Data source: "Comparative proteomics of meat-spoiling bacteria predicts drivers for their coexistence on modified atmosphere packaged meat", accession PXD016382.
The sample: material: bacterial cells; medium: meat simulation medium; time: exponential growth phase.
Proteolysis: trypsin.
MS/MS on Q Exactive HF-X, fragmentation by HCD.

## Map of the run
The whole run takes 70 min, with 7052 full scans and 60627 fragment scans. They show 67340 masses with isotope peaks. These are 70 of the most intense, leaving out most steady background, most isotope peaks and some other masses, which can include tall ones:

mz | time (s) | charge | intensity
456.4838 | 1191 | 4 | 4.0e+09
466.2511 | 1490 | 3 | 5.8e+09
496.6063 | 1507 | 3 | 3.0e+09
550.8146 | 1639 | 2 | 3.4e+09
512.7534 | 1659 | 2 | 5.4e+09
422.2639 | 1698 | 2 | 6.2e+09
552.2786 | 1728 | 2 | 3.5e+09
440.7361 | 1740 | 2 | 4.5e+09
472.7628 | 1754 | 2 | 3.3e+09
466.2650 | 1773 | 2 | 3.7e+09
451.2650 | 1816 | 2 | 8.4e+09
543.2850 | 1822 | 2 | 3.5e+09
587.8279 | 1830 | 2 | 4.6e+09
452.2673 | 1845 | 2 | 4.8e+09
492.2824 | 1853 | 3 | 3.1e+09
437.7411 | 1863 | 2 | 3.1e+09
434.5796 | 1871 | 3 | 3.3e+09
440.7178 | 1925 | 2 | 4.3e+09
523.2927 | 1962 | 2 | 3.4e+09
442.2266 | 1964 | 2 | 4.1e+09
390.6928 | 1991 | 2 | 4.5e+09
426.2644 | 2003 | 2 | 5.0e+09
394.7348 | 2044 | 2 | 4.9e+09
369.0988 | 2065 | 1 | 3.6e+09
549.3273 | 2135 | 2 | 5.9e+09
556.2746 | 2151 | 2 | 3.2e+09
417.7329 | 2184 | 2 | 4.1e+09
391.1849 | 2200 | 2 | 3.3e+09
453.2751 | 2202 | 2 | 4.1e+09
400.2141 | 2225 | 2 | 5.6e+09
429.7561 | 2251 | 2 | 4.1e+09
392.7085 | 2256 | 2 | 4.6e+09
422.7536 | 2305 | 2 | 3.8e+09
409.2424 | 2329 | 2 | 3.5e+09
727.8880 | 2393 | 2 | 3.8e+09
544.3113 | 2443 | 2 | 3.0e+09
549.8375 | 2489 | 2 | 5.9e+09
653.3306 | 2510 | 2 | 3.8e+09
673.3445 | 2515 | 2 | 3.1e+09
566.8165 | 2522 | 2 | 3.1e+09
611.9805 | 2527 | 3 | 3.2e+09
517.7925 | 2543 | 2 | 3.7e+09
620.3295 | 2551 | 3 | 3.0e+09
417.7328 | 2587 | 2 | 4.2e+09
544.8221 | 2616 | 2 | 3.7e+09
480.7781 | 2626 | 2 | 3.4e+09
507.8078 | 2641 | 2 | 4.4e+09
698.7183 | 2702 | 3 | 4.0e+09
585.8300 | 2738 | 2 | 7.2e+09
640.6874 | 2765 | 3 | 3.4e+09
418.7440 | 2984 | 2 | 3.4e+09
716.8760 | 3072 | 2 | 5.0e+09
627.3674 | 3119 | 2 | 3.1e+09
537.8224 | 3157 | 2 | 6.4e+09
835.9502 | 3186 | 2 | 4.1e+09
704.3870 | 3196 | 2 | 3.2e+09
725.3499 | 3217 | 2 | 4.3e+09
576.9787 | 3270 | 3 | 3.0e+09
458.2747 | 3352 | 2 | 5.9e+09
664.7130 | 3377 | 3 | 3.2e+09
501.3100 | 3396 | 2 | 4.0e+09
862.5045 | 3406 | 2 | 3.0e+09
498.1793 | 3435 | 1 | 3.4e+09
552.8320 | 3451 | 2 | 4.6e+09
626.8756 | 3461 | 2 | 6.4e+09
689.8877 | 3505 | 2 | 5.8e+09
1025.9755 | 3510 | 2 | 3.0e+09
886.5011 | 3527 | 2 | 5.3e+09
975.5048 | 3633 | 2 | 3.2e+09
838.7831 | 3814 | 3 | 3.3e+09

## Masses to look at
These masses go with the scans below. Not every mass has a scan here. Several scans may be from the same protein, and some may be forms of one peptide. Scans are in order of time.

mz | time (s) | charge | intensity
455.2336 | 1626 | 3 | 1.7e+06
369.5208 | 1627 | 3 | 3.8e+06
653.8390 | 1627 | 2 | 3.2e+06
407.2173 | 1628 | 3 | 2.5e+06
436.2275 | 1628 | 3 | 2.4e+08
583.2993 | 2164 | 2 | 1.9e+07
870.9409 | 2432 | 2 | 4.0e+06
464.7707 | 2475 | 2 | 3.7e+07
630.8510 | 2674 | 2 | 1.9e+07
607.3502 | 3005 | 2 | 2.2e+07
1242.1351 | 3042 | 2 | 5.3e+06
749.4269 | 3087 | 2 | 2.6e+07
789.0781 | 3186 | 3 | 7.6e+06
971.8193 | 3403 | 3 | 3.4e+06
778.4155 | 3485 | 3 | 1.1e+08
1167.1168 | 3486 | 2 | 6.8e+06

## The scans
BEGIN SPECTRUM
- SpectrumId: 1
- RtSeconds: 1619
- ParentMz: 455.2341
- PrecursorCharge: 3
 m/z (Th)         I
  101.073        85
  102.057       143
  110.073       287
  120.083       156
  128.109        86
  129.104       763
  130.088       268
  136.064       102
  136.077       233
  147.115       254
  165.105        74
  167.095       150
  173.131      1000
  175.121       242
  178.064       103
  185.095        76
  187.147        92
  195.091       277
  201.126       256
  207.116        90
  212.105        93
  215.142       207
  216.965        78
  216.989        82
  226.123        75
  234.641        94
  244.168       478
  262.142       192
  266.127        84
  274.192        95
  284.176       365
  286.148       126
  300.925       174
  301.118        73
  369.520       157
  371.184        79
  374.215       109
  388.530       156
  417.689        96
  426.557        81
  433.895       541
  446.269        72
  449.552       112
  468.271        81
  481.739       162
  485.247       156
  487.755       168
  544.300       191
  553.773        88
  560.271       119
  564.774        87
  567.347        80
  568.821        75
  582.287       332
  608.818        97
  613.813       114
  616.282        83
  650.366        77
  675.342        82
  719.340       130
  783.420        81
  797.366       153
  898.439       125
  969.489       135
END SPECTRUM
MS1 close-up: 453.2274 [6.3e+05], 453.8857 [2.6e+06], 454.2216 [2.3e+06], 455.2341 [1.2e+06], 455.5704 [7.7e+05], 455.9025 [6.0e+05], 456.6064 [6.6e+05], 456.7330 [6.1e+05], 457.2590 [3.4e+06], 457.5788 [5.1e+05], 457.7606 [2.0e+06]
Fragment assignments: y1 (175.121); y2 (274.192); y3 (468.271); y3^2 (234.641); y4 (567.347); y4^2 (284.176); y6 (783.420); y7 (898.439); y8 (969.489); y8^2 (485.247); y9^2 (553.773); y9^3 (369.520); y10^2 (582.287); y10^3 (388.530); b2 (201.126); y3-17^2 (226.123); a2 (173.131); prec-17^3 (449.552); GHA internal (266.127); immonium H (110.073)
Best candidate: SIGHADTDVH(cam)VR (0.90)
From: Universal stress protein (KII88_04510, A0AB35FYZ2)

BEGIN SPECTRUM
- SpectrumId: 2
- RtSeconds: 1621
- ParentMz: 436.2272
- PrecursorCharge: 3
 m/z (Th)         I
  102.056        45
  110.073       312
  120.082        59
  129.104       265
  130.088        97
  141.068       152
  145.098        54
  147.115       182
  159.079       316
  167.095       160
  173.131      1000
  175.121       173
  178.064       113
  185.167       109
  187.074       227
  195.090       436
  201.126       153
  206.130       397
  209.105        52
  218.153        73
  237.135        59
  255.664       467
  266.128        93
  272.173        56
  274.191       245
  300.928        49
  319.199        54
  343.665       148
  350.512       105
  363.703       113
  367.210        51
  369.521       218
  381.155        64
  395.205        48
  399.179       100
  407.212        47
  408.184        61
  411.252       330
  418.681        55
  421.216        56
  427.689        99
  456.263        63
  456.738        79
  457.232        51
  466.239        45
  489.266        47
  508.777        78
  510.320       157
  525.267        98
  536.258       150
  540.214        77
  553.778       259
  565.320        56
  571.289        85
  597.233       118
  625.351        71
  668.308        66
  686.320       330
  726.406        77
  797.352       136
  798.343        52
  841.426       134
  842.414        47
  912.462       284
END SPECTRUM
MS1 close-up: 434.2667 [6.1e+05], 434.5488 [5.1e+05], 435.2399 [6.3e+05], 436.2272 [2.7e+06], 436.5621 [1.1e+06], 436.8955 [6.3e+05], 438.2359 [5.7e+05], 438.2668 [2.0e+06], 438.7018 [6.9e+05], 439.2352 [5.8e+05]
Against scan 1, the neutral mass is about 57.02 Da lighter. Recurring here: scan 1's b2, y1 and y2. Shifted by that mass, divided by the ion's charge: scan 1's y3 to 411.252, y3^2 to 206.130, y4 to 510.320, y4^2 to 255.664, y7 to 841.426.
Fragment assignments: y1 (175.121); y2 (274.191); y3 (411.252); y3^2 (206.130); y4 (510.320); y4^2 (255.664); y5 (625.351); y6^2 (363.703); y7 (841.426); y7^2 (421.216); y8 (912.462); y8^2 (456.738); y9^2 (525.267); y9^3 (350.512); y10^2 (553.778); y10^3 (369.521); b2 (201.126); b4 (395.205); b8 (797.352); b8^2 (399.179); a2 (173.131); AD-28 internal (159.079); GH-28 internal (167.095); AD internal (187.074); GH internal (195.090); HA internal (209.105); GHA internal (266.128); GHAD internal (381.155); immonium H (110.073)
Best candidate: SIGHADTDVHVR (0.99)
From: Universal stress protein (KII88_04510, A0AB35FYZ2)

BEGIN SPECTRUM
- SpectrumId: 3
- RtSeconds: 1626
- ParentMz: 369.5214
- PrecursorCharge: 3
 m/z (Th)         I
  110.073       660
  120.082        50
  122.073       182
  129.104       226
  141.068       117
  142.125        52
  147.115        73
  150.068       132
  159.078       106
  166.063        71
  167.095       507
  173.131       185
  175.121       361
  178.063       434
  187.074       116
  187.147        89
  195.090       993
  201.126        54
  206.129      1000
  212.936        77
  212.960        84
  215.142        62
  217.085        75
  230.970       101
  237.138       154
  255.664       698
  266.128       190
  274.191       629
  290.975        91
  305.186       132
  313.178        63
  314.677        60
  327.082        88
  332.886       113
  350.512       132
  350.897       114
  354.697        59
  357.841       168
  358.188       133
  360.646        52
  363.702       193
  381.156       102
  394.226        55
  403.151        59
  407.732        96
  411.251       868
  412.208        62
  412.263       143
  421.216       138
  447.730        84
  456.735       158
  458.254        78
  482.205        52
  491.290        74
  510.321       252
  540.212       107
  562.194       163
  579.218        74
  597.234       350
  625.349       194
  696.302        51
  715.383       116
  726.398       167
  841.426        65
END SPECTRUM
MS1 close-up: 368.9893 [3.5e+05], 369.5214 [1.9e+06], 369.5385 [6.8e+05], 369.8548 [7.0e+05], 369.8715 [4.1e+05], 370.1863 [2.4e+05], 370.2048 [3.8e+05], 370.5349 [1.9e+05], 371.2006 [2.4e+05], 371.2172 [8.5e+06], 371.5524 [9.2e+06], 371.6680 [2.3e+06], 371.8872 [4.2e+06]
Compared with scan 2, this peptide measures about 200.12 Da lighter. The two peak together, so the shorter may have broken off the longer in the ion source. The peaks in common include scan 2's y4, y4^2, y5, y6^2, y7, y7^2, y8^2 and y9^3. Moved by the same mass: that scan's b4 to 195.090 (b2 here), b8 to 597.234 (b6 here).
Fragment assignments: y1 (175.121); y2 (274.191); y3 (411.251); y3^2 (206.129); y4 (510.321); y4^2 (255.664); y5 (625.349); y5^2 (313.178); y6 (726.398); y6^2 (363.702); y7 (841.426); y7^2 (421.216); y8^2 (456.735); y9^3 (350.512); b2 (195.090); b3 (266.128); b4 (381.156); b5 (482.205); b6 (597.234); b7 (696.302); y3-17 (394.226); y6-18^2 (354.697); y7-18^2 (412.208); y8-18^2 (447.730); b6-18 (579.218); a2 (167.095); AD-28 internal (159.078); AD internal (187.074); DT internal (217.085); VH internal (237.138); ADTD internal (403.151); immonium H (110.073)
Best candidate: GHADTDVHVR (0.99)
From: Universal stress protein (KII88_04510, A0AB35FYZ2)

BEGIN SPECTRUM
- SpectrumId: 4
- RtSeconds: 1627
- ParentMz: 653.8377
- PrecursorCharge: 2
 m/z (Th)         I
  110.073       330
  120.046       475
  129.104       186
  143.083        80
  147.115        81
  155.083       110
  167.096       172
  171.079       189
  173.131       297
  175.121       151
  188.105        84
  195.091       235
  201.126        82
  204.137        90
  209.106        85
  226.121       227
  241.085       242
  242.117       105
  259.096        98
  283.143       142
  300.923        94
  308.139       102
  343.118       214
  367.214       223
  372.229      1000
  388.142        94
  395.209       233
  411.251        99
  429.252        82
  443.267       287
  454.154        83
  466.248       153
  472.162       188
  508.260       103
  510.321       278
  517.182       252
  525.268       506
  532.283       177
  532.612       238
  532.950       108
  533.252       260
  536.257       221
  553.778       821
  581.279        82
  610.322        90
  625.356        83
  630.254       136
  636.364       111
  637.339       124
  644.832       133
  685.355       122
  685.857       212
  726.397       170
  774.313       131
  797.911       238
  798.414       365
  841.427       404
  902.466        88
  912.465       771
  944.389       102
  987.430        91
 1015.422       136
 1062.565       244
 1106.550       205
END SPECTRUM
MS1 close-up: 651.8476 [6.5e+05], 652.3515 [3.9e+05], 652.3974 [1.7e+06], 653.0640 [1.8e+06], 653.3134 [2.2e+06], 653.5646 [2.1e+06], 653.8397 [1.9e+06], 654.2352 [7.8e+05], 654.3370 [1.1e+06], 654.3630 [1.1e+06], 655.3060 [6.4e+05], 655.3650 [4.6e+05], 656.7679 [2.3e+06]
Same neutral mass as scan 2, in a different charge state and at about the same time. The peaks in common include scan 2's y1, y3, y4, y5, y7, y8, y9^2 and y10^2.
Fragment assignments: y1 (175.121); y3 (411.251); y4 (510.321); y5 (625.356); y6 (726.397); y7 (841.427); y8 (912.465); y9^2 (525.268); y10 (1106.550); y10^2 (553.778); y11^2 (610.322); b2 (201.126); b4 (395.209); b5 (466.248); b6 (581.279); a2 (173.131); a4 (367.214); prec-18^2 (644.832); immonium H (110.073)
Best candidate: SIGHADTDVHVR (0.99)
From: Universal stress protein (KII88_04510, A0AB35FYZ2)

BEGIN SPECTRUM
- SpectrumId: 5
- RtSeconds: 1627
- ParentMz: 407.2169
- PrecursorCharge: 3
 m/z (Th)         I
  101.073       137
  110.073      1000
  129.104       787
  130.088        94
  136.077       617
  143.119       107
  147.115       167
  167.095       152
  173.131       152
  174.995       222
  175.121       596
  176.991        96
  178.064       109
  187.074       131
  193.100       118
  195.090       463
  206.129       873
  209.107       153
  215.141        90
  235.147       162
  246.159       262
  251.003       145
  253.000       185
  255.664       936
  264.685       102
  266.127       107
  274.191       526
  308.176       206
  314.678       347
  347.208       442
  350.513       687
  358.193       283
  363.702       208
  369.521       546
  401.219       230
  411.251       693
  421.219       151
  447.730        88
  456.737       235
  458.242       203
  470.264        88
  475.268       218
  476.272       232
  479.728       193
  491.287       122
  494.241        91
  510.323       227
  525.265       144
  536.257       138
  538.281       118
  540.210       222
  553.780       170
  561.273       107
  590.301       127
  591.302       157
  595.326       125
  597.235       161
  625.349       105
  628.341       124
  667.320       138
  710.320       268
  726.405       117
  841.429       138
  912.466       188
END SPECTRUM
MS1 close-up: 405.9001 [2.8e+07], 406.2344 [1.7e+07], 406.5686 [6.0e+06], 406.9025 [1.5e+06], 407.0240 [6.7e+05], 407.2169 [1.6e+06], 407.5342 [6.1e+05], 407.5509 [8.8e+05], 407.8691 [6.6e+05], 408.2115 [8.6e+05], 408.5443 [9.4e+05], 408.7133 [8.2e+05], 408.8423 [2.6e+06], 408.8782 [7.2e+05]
Compared with scan 2, the neutral mass is about 87.03 Da lighter. The two peak together, so the shorter may have broken off the longer in the ion source. Shared peaks include that scan's y7, y7^2, y8, y8^2, y9^2, y9^3, y10^2 and y10^3. Shifted by that mass: that scan's b4 to 308.176 (b3 here), b8 to 710.320 (b7 here).
Fragment assignments: y1 (175.121); y2 (274.191); y3 (411.251); y3^2 (206.129); y4 (510.323); y4^2 (255.664); y5 (625.349); y6 (726.405); y6^2 (363.702); y7 (841.429); y7^2 (421.219); y8 (912.466); y8^2 (456.737); y9^2 (525.265); y9^3 (350.513); y10^2 (553.780); y10^3 (369.521); b3 (308.176); b5 (494.241); b7 (710.320); y8-18^2 (447.730); a2 (143.119); GH-28 internal (167.095); AD internal (187.074); GH internal (195.090); HA internal (209.107); GHA internal (266.127); immonium H (110.073)
Best candidate: IGHADTDVHVR (0.99)
From: Universal stress protein (KII88_04510, A0AB35FYZ2)

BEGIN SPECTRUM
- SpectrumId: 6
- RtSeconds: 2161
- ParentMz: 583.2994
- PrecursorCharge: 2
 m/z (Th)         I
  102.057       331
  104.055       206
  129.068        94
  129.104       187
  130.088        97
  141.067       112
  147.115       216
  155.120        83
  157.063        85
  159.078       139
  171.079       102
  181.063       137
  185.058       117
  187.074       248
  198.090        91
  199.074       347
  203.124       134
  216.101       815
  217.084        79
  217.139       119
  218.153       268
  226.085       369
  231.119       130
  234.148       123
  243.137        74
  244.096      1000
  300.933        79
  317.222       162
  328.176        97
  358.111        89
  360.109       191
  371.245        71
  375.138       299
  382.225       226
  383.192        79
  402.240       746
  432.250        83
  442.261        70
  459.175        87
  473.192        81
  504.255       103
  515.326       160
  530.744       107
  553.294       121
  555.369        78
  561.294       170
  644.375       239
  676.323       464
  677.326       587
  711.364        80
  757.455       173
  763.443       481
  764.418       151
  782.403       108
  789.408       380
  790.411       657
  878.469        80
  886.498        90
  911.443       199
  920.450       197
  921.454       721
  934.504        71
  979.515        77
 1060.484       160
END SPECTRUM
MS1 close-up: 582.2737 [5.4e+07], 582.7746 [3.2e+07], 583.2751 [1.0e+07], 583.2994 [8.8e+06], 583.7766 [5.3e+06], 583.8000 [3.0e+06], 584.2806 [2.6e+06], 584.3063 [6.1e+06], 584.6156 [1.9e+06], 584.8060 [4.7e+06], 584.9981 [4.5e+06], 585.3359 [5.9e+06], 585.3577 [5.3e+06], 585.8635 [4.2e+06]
Fragment assignments: y1 (147.115); y7 (763.443); y7^2 (382.225); y8 (878.469); y9 (979.515); b2 (187.074); y1-18 (129.104); y1-17 (130.088); a2 (159.078)
Best candidate: ADTDPAYTAIK (0.75)
From: ABC transporter substrate-binding protein/permease (KIJ07_08450, A0ABS7V4T5), if the peptide is right

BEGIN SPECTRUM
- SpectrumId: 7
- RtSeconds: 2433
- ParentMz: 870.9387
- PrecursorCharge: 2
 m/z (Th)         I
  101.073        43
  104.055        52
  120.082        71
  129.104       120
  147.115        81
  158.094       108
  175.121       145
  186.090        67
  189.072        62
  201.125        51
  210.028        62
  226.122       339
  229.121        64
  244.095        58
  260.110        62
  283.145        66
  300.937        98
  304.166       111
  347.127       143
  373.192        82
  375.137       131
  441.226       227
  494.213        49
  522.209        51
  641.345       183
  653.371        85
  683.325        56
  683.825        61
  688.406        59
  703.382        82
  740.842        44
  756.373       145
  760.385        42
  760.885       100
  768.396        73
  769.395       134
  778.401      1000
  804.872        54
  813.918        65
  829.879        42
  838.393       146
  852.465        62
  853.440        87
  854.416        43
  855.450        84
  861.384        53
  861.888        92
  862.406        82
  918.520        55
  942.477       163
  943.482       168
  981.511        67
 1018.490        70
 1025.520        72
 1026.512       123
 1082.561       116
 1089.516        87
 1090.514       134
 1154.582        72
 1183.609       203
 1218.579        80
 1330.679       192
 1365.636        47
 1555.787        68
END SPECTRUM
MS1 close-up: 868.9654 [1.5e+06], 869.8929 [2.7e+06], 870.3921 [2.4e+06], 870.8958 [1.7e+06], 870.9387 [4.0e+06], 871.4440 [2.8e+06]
Fragment assignments: y1 (147.115); y6 (653.371); y7 (768.396); y9 (981.511); y10 (1082.561); y11 (1183.609); y12 (1330.679); y14 (1555.787); y14^2 (778.401); y15^2 (813.918); b2 (186.090); b3 (283.145); y1-18 (129.104); y14-18^2 (769.395); a2 (158.094); PQF internal (373.192); immonium Q (101.073); immonium F (120.082)
Best candidate: NAPQFTTNVDSFSGKK (0.99)
From: ABC transporter substrate-binding protein/permease (KIJ07_08450, A0ABS7V4T5)
Likely interfering peptide: MGADFQM(ox)SVDSIHER, charge 2, m/z 869.89; its peaks: y1 (175.121); b2 (189.072); b3 (260.110); y2 (304.166); b4 (375.137); y3 (441.226); b5 (522.209); y5 (641.345); y6 (756.373); y8 (942.477); y9 (1089.516)

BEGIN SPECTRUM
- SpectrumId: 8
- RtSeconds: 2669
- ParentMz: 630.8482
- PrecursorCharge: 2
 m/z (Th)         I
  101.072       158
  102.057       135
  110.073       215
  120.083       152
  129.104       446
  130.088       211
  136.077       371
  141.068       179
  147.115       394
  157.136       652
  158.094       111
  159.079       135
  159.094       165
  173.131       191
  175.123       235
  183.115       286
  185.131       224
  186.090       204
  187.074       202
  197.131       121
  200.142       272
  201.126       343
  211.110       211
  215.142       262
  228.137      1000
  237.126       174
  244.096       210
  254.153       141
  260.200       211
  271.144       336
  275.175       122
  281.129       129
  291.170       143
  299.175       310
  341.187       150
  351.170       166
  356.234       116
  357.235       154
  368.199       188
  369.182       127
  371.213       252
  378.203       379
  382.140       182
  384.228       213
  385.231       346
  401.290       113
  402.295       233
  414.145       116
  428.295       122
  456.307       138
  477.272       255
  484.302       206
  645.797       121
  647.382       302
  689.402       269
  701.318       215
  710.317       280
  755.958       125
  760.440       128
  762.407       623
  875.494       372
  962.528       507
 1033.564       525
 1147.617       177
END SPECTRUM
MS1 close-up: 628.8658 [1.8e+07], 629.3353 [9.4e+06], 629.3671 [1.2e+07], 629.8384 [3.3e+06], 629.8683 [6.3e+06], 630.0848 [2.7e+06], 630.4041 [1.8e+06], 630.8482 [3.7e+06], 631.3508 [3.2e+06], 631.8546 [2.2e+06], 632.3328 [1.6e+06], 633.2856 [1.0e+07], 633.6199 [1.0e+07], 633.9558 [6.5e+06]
Fragment assignments: y1 (147.115); y3 (291.170); y4 (378.203); y5 (477.272); y7 (647.382); y8 (762.407); y9 (875.494); y10 (962.528); y11 (1033.564); y12 (1147.617); b2 (228.137); b3 (299.175); y1-18 (129.104); y1-17 (130.088); b2-17 (211.110); b4-18 (368.199); b4-17 (369.182); a2 (200.142)
Best candidate: INASIDGIVSSGK (0.90)
From: ABC transporter substrate-binding protein/permease (KIJ07_08450, A0ABS7V4T5)

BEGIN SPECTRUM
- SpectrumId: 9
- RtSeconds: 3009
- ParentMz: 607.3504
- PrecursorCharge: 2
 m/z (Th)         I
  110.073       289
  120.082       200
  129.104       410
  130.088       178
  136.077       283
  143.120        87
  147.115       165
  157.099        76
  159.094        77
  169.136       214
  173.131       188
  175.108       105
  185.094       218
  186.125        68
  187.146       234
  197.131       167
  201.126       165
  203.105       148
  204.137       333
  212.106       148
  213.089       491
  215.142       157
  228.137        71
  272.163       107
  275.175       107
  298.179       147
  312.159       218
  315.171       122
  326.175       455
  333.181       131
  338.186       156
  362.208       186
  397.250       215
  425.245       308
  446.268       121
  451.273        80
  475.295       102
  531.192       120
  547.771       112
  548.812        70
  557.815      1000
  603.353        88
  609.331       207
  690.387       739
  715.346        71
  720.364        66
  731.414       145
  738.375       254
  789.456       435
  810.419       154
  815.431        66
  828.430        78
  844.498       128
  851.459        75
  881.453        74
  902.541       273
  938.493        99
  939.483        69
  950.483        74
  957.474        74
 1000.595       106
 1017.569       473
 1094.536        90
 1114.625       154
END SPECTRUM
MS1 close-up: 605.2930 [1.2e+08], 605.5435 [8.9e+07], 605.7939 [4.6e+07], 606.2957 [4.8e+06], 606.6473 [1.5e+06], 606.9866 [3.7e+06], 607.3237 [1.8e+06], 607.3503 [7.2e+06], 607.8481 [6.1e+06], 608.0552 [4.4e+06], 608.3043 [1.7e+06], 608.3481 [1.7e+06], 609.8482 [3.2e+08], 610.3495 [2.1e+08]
Fragment assignments: y1 (147.115); y2 (204.137); y3 (275.175); y4 (362.208); y5 (475.295); y6 (603.353); y7 (690.387); y8 (789.456); y9 (902.541); y10 (1017.569); y11 (1114.625); y11^2 (557.815); b2 (197.131); b3 (312.159); b4 (425.245); y1-18 (129.104); y1-17 (130.088); y2-18 (186.125); y11-18^2 (548.812); a2 (169.136); a4 (397.250); PD-28 internal (185.094); PD internal (213.089); LSA internal (272.163); VSQ internal (315.171); PDL internal (326.175)
Best candidate: VPDLVSQLSAGK (0.99)
From: ABC transporter substrate-binding protein/permease (KIJ07_08450, A0ABS7V4T5)
Likely interfering peptide: LSHISTGGGASLEYLEGK, charge 3, m/z 606.99; its peaks: b2 (201.126); y3 (333.181); b3 (338.186); y4 (446.268); b4 (451.273); y5 (609.331); y6 (738.375); b9 (810.419); y7 (851.459); b10 (881.453); y8 (938.493)

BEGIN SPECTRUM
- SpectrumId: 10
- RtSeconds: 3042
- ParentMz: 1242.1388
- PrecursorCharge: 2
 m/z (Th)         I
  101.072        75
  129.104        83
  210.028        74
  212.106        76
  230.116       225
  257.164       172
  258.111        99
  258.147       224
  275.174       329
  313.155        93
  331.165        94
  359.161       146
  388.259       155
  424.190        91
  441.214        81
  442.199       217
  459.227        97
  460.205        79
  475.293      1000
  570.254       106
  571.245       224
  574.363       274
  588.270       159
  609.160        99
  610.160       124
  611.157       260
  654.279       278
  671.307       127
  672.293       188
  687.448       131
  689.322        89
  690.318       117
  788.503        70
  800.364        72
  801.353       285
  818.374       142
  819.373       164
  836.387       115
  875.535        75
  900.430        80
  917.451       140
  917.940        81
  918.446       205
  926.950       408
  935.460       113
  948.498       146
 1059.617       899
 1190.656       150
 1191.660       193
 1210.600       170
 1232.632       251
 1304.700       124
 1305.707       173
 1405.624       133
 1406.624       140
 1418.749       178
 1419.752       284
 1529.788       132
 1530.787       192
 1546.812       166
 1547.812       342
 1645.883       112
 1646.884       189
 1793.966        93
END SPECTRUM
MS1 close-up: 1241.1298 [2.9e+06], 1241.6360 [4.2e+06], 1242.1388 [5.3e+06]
Fragment assignments: y2 (275.174); y3 (388.259); y4 (475.293); y5 (574.363); y6 (687.448); y7 (788.503); y8 (875.535); y10 (1059.617); y11 (1190.656); y12 (1304.700); y13 (1418.749); y14 (1546.812); y15 (1645.883); b2 (230.116); b3 (331.165); b4 (459.227); b5 (588.270); b6 (689.322); b7 (836.387); b8 (935.460); y1-18 (129.104); y2-18 (257.164); y2-17 (258.147); y14-17 (1529.788); b2-18 (212.106); b3-18 (313.155); b4-18 (441.214); b4-17 (442.199); b5-18 (570.254); b5-17 (571.245); b6-18 (671.307); b6-17 (672.293); b7-18 (818.374); b7-17 (819.373); b8-18 (917.451); b12-17 (1405.624); a1 (101.072); prec-17^2 (1232.632); QE internal (258.111); TQE internal (359.161); b8-18 M+1 (918.446); y11 M+1 (1191.660); y12 M+1 (1305.707); b12-17 M+1 (1406.624); y13 M+1 (1419.752); y14-17 M+1 (1530.787); y14 M+1 (1547.812); y15 M+1 (1646.884)
Best candidate: QTTQETFVQNNMPSSTLVSIQK isolated at M+2 (0.99)
From: ABC transporter substrate-binding protein/permease (KIJ07_08450, A0ABS7V4T5)

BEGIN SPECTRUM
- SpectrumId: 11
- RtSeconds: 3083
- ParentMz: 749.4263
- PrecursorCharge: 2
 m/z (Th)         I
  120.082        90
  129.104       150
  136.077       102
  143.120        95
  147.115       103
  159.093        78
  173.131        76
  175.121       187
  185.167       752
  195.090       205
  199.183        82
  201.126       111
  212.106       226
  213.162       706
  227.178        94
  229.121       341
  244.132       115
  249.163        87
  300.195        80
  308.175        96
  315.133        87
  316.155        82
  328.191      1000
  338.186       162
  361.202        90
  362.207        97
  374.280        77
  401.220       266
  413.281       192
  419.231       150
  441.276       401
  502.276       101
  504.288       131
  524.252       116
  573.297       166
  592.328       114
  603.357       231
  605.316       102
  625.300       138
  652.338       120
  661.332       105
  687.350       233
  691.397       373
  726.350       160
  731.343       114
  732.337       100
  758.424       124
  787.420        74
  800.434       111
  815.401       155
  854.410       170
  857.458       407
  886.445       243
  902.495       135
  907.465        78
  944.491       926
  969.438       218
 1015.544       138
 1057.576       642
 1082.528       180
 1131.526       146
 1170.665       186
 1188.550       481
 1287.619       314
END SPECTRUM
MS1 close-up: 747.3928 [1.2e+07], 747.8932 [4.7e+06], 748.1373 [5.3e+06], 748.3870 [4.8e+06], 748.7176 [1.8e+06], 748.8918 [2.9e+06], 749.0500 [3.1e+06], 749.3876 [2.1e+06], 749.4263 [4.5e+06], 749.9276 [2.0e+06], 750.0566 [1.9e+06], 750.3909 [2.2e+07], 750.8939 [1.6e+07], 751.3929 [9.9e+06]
Fragment assignments: y1 (175.121); y3 (401.220); y6 (687.350); y7 (800.434); y8 (857.458); y9 (944.491); y10 (1057.576); y11 (1170.665); b2 (229.121); b3 (328.191); b4 (441.276); a2 (201.126); a3 (300.195); a4 (413.281)
Best candidate: IDVIISGINATPER (0.99)
From: ABC transporter substrate-binding protein/permease (KIJ07_08450, A0ABS7V4T5)
Likely interfering peptide: GHIGLNVPNIM(ox)LDQTTGEYR, charge 3, m/z 748.72; its peaks: b2 (195.090); b3 (308.175); y2 (338.186); y4 (524.252); b6 (592.328); y5 (625.300); b7 (691.397); y6 (726.350); y7 (854.410); b9 (902.495); y8 (969.438); y9 (1082.528)

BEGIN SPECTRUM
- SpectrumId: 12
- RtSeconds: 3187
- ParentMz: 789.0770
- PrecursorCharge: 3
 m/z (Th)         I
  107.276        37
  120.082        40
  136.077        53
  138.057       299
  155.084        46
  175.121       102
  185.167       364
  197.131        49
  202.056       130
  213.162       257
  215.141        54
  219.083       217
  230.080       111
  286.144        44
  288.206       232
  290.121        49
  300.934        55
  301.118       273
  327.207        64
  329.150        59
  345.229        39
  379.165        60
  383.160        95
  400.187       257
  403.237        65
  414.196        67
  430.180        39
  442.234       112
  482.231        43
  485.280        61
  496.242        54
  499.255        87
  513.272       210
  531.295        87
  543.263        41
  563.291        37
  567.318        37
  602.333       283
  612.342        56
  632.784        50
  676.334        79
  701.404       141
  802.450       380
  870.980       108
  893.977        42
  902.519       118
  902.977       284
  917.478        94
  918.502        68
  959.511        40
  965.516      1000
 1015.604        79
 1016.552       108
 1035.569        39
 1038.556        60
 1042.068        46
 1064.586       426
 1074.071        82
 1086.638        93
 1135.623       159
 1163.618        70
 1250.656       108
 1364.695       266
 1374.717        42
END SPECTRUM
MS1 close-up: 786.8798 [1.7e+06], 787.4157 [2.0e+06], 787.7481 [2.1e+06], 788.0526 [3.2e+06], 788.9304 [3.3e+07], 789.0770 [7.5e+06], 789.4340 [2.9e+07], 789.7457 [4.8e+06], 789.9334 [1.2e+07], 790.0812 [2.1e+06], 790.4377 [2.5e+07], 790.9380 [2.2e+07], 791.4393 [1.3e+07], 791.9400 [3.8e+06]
Fragment assignments: y1 (175.121); y9 (1035.569); y12 (1374.717); y16^2 (902.977); y19^2 (1038.556); y20^2 (1074.071); b2 (219.083); b3 (290.121); y16-64^2 (870.980); y16-18^2 (893.977); y20-64^2 (1042.068); b2-64 (155.084); b5-18 (430.180); b6-18 (543.263); immonium F (120.082)
Best candidate: AM(ox)AGTIPSFVTHTATTDVLIM(ox)R (0.90)
From: Universal stress protein (KII88_04510, A0AB35FYZ2)
Likely interfering peptide: IVNDAVYTVAQDLR, charge 2, m/z 788.94; its peaks: b2 (213.162); y2 (288.206); b3 (327.207); y3 (403.237); b4 (442.234); b5 (513.272); y4 (531.295); y5 (602.333); b6 (612.342); y6 (701.404); y7 (802.450); y8 (965.516); y9 (1064.586); y10 (1135.623); y11 (1250.656); y12 (1364.695)

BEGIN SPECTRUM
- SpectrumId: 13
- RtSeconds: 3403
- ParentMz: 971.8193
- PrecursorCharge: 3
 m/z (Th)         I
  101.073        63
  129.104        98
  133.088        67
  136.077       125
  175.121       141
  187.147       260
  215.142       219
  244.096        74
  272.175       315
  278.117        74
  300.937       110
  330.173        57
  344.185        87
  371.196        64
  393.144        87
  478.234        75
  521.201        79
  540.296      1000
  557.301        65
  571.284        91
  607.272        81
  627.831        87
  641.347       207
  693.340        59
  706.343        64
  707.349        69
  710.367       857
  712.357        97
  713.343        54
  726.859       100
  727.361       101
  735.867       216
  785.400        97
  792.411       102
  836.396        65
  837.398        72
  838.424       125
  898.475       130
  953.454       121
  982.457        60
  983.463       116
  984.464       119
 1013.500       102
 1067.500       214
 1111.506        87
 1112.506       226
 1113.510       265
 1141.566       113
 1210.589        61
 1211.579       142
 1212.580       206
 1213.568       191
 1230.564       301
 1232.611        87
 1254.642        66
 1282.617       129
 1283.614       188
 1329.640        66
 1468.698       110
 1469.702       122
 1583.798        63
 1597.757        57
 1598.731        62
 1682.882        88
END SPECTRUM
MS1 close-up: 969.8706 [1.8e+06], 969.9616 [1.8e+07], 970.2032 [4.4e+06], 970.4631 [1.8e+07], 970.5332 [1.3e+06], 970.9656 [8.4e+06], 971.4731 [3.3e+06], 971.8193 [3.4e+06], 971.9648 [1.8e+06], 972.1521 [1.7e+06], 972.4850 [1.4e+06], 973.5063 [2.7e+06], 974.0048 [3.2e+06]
Fragment assignments: no assignments
Best candidate: unassigned

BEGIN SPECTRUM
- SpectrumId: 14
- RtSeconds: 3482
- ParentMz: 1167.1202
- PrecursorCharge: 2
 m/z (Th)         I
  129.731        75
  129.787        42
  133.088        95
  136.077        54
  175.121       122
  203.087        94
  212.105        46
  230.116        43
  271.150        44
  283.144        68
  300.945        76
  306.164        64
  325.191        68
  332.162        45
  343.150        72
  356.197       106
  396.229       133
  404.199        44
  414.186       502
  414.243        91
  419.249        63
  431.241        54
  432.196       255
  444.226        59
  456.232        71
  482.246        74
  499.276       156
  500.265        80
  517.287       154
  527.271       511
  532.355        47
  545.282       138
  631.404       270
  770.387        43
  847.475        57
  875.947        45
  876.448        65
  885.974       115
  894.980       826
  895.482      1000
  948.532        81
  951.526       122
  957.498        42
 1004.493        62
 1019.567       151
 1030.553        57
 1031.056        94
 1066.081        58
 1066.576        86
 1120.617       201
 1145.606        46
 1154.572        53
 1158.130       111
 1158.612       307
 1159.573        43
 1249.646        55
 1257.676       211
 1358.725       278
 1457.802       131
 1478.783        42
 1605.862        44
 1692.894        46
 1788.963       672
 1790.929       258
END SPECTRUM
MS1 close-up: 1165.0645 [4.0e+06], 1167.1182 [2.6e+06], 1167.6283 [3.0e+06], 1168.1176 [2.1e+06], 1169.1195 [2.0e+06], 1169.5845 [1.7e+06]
Fragment assignments: y1 (175.121); y2 (306.164); y3 (419.249); y5 (631.404); y7 (847.475); y8 (948.532); y9 (1019.567); y10 (1120.617); y11 (1257.676); y12 (1358.725); y13 (1457.802); y16 (1788.963); y16^2 (894.980); y17^2 (951.526); y19^2 (1030.553); y20^2 (1066.081); b2 (203.087); b5 (432.196); b6 (545.282); b9 (876.448); y16-18^2 (885.974); b5-18 (414.186); b6-18 (527.271); b10-18 (957.498); a5 (404.199); a6 (517.287); prec-17^2 (1158.612); AGT-18 internal (212.105); AGT internal (230.116); y16^2 M+1 (895.482); y19^2 M+1 (1031.056); y20^2 M+1 (1066.576)
Best candidate: AMAGTIPSFVTHTATTDVLIMR (0.99)
From: Universal stress protein (KII88_04510, A0AB35FYZ2)

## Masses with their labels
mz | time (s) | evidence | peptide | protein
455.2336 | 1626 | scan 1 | SIGHADTDVH(cam)VR | Universal stress protein (A0AB35FYZ2)
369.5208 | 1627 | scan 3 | GHADTDVHVR | Universal stress protein (A0AB35FYZ2)
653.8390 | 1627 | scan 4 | SIGHADTDVHVR | Universal stress protein (A0AB35FYZ2)
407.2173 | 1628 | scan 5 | IGHADTDVHVR | Universal stress protein (A0AB35FYZ2)
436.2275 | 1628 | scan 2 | SIGHADTDVHVR | Universal stress protein (A0AB35FYZ2)
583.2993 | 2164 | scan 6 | ADTDPAYTAIK (uncertain) | ABC transporter substrate-binding protein/permease (A0ABS7V4T5), if the peptide is right
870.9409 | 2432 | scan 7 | NAPQFTTNVDSFSGKK | ABC transporter substrate-binding protein/permease (A0ABS7V4T5)
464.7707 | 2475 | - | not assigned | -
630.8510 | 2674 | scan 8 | INASIDGIVSSGK | ABC transporter substrate-binding protein/permease (A0ABS7V4T5)
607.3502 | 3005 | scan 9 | VPDLVSQLSAGK | ABC transporter substrate-binding protein/permease (A0ABS7V4T5)
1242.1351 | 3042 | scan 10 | QTTQETFVQNNMPSSTLVSIQK isolated at M+2 | ABC transporter substrate-binding protein/permease (A0ABS7V4T5)
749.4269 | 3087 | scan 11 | IDVIISGINATPER | ABC transporter substrate-binding protein/permease (A0ABS7V4T5)
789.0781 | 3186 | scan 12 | AM(ox)AGTIPSFVTHTATTDVLIM(ox)R | Universal stress protein (A0AB35FYZ2)
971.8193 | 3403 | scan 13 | not assigned | -
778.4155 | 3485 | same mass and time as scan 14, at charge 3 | AMAGTIPSFVTHTATTDVLIMR | Universal stress protein (A0AB35FYZ2)
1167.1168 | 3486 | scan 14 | AMAGTIPSFVTHTATTDVLIMR | Universal stress protein (A0AB35FYZ2)

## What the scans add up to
- Scans 1, 2, 3, 4, 5, 12 and 14: 4 peptides of Universal stress protein (KII88_04510, A0AB35FYZ2). These scans cover residues 75-86 and 120-141 of its 148 residues.
- Scans 7, 8, 9, 10 and 11: 5 peptides of ABC transporter substrate-binding protein/permease (KIJ07_08450, A0ABS7V4T5). These scans cover residues 109-122, 145-160, 166-199 and 249-261 of its 491 residues. Scan 6 may belong here too.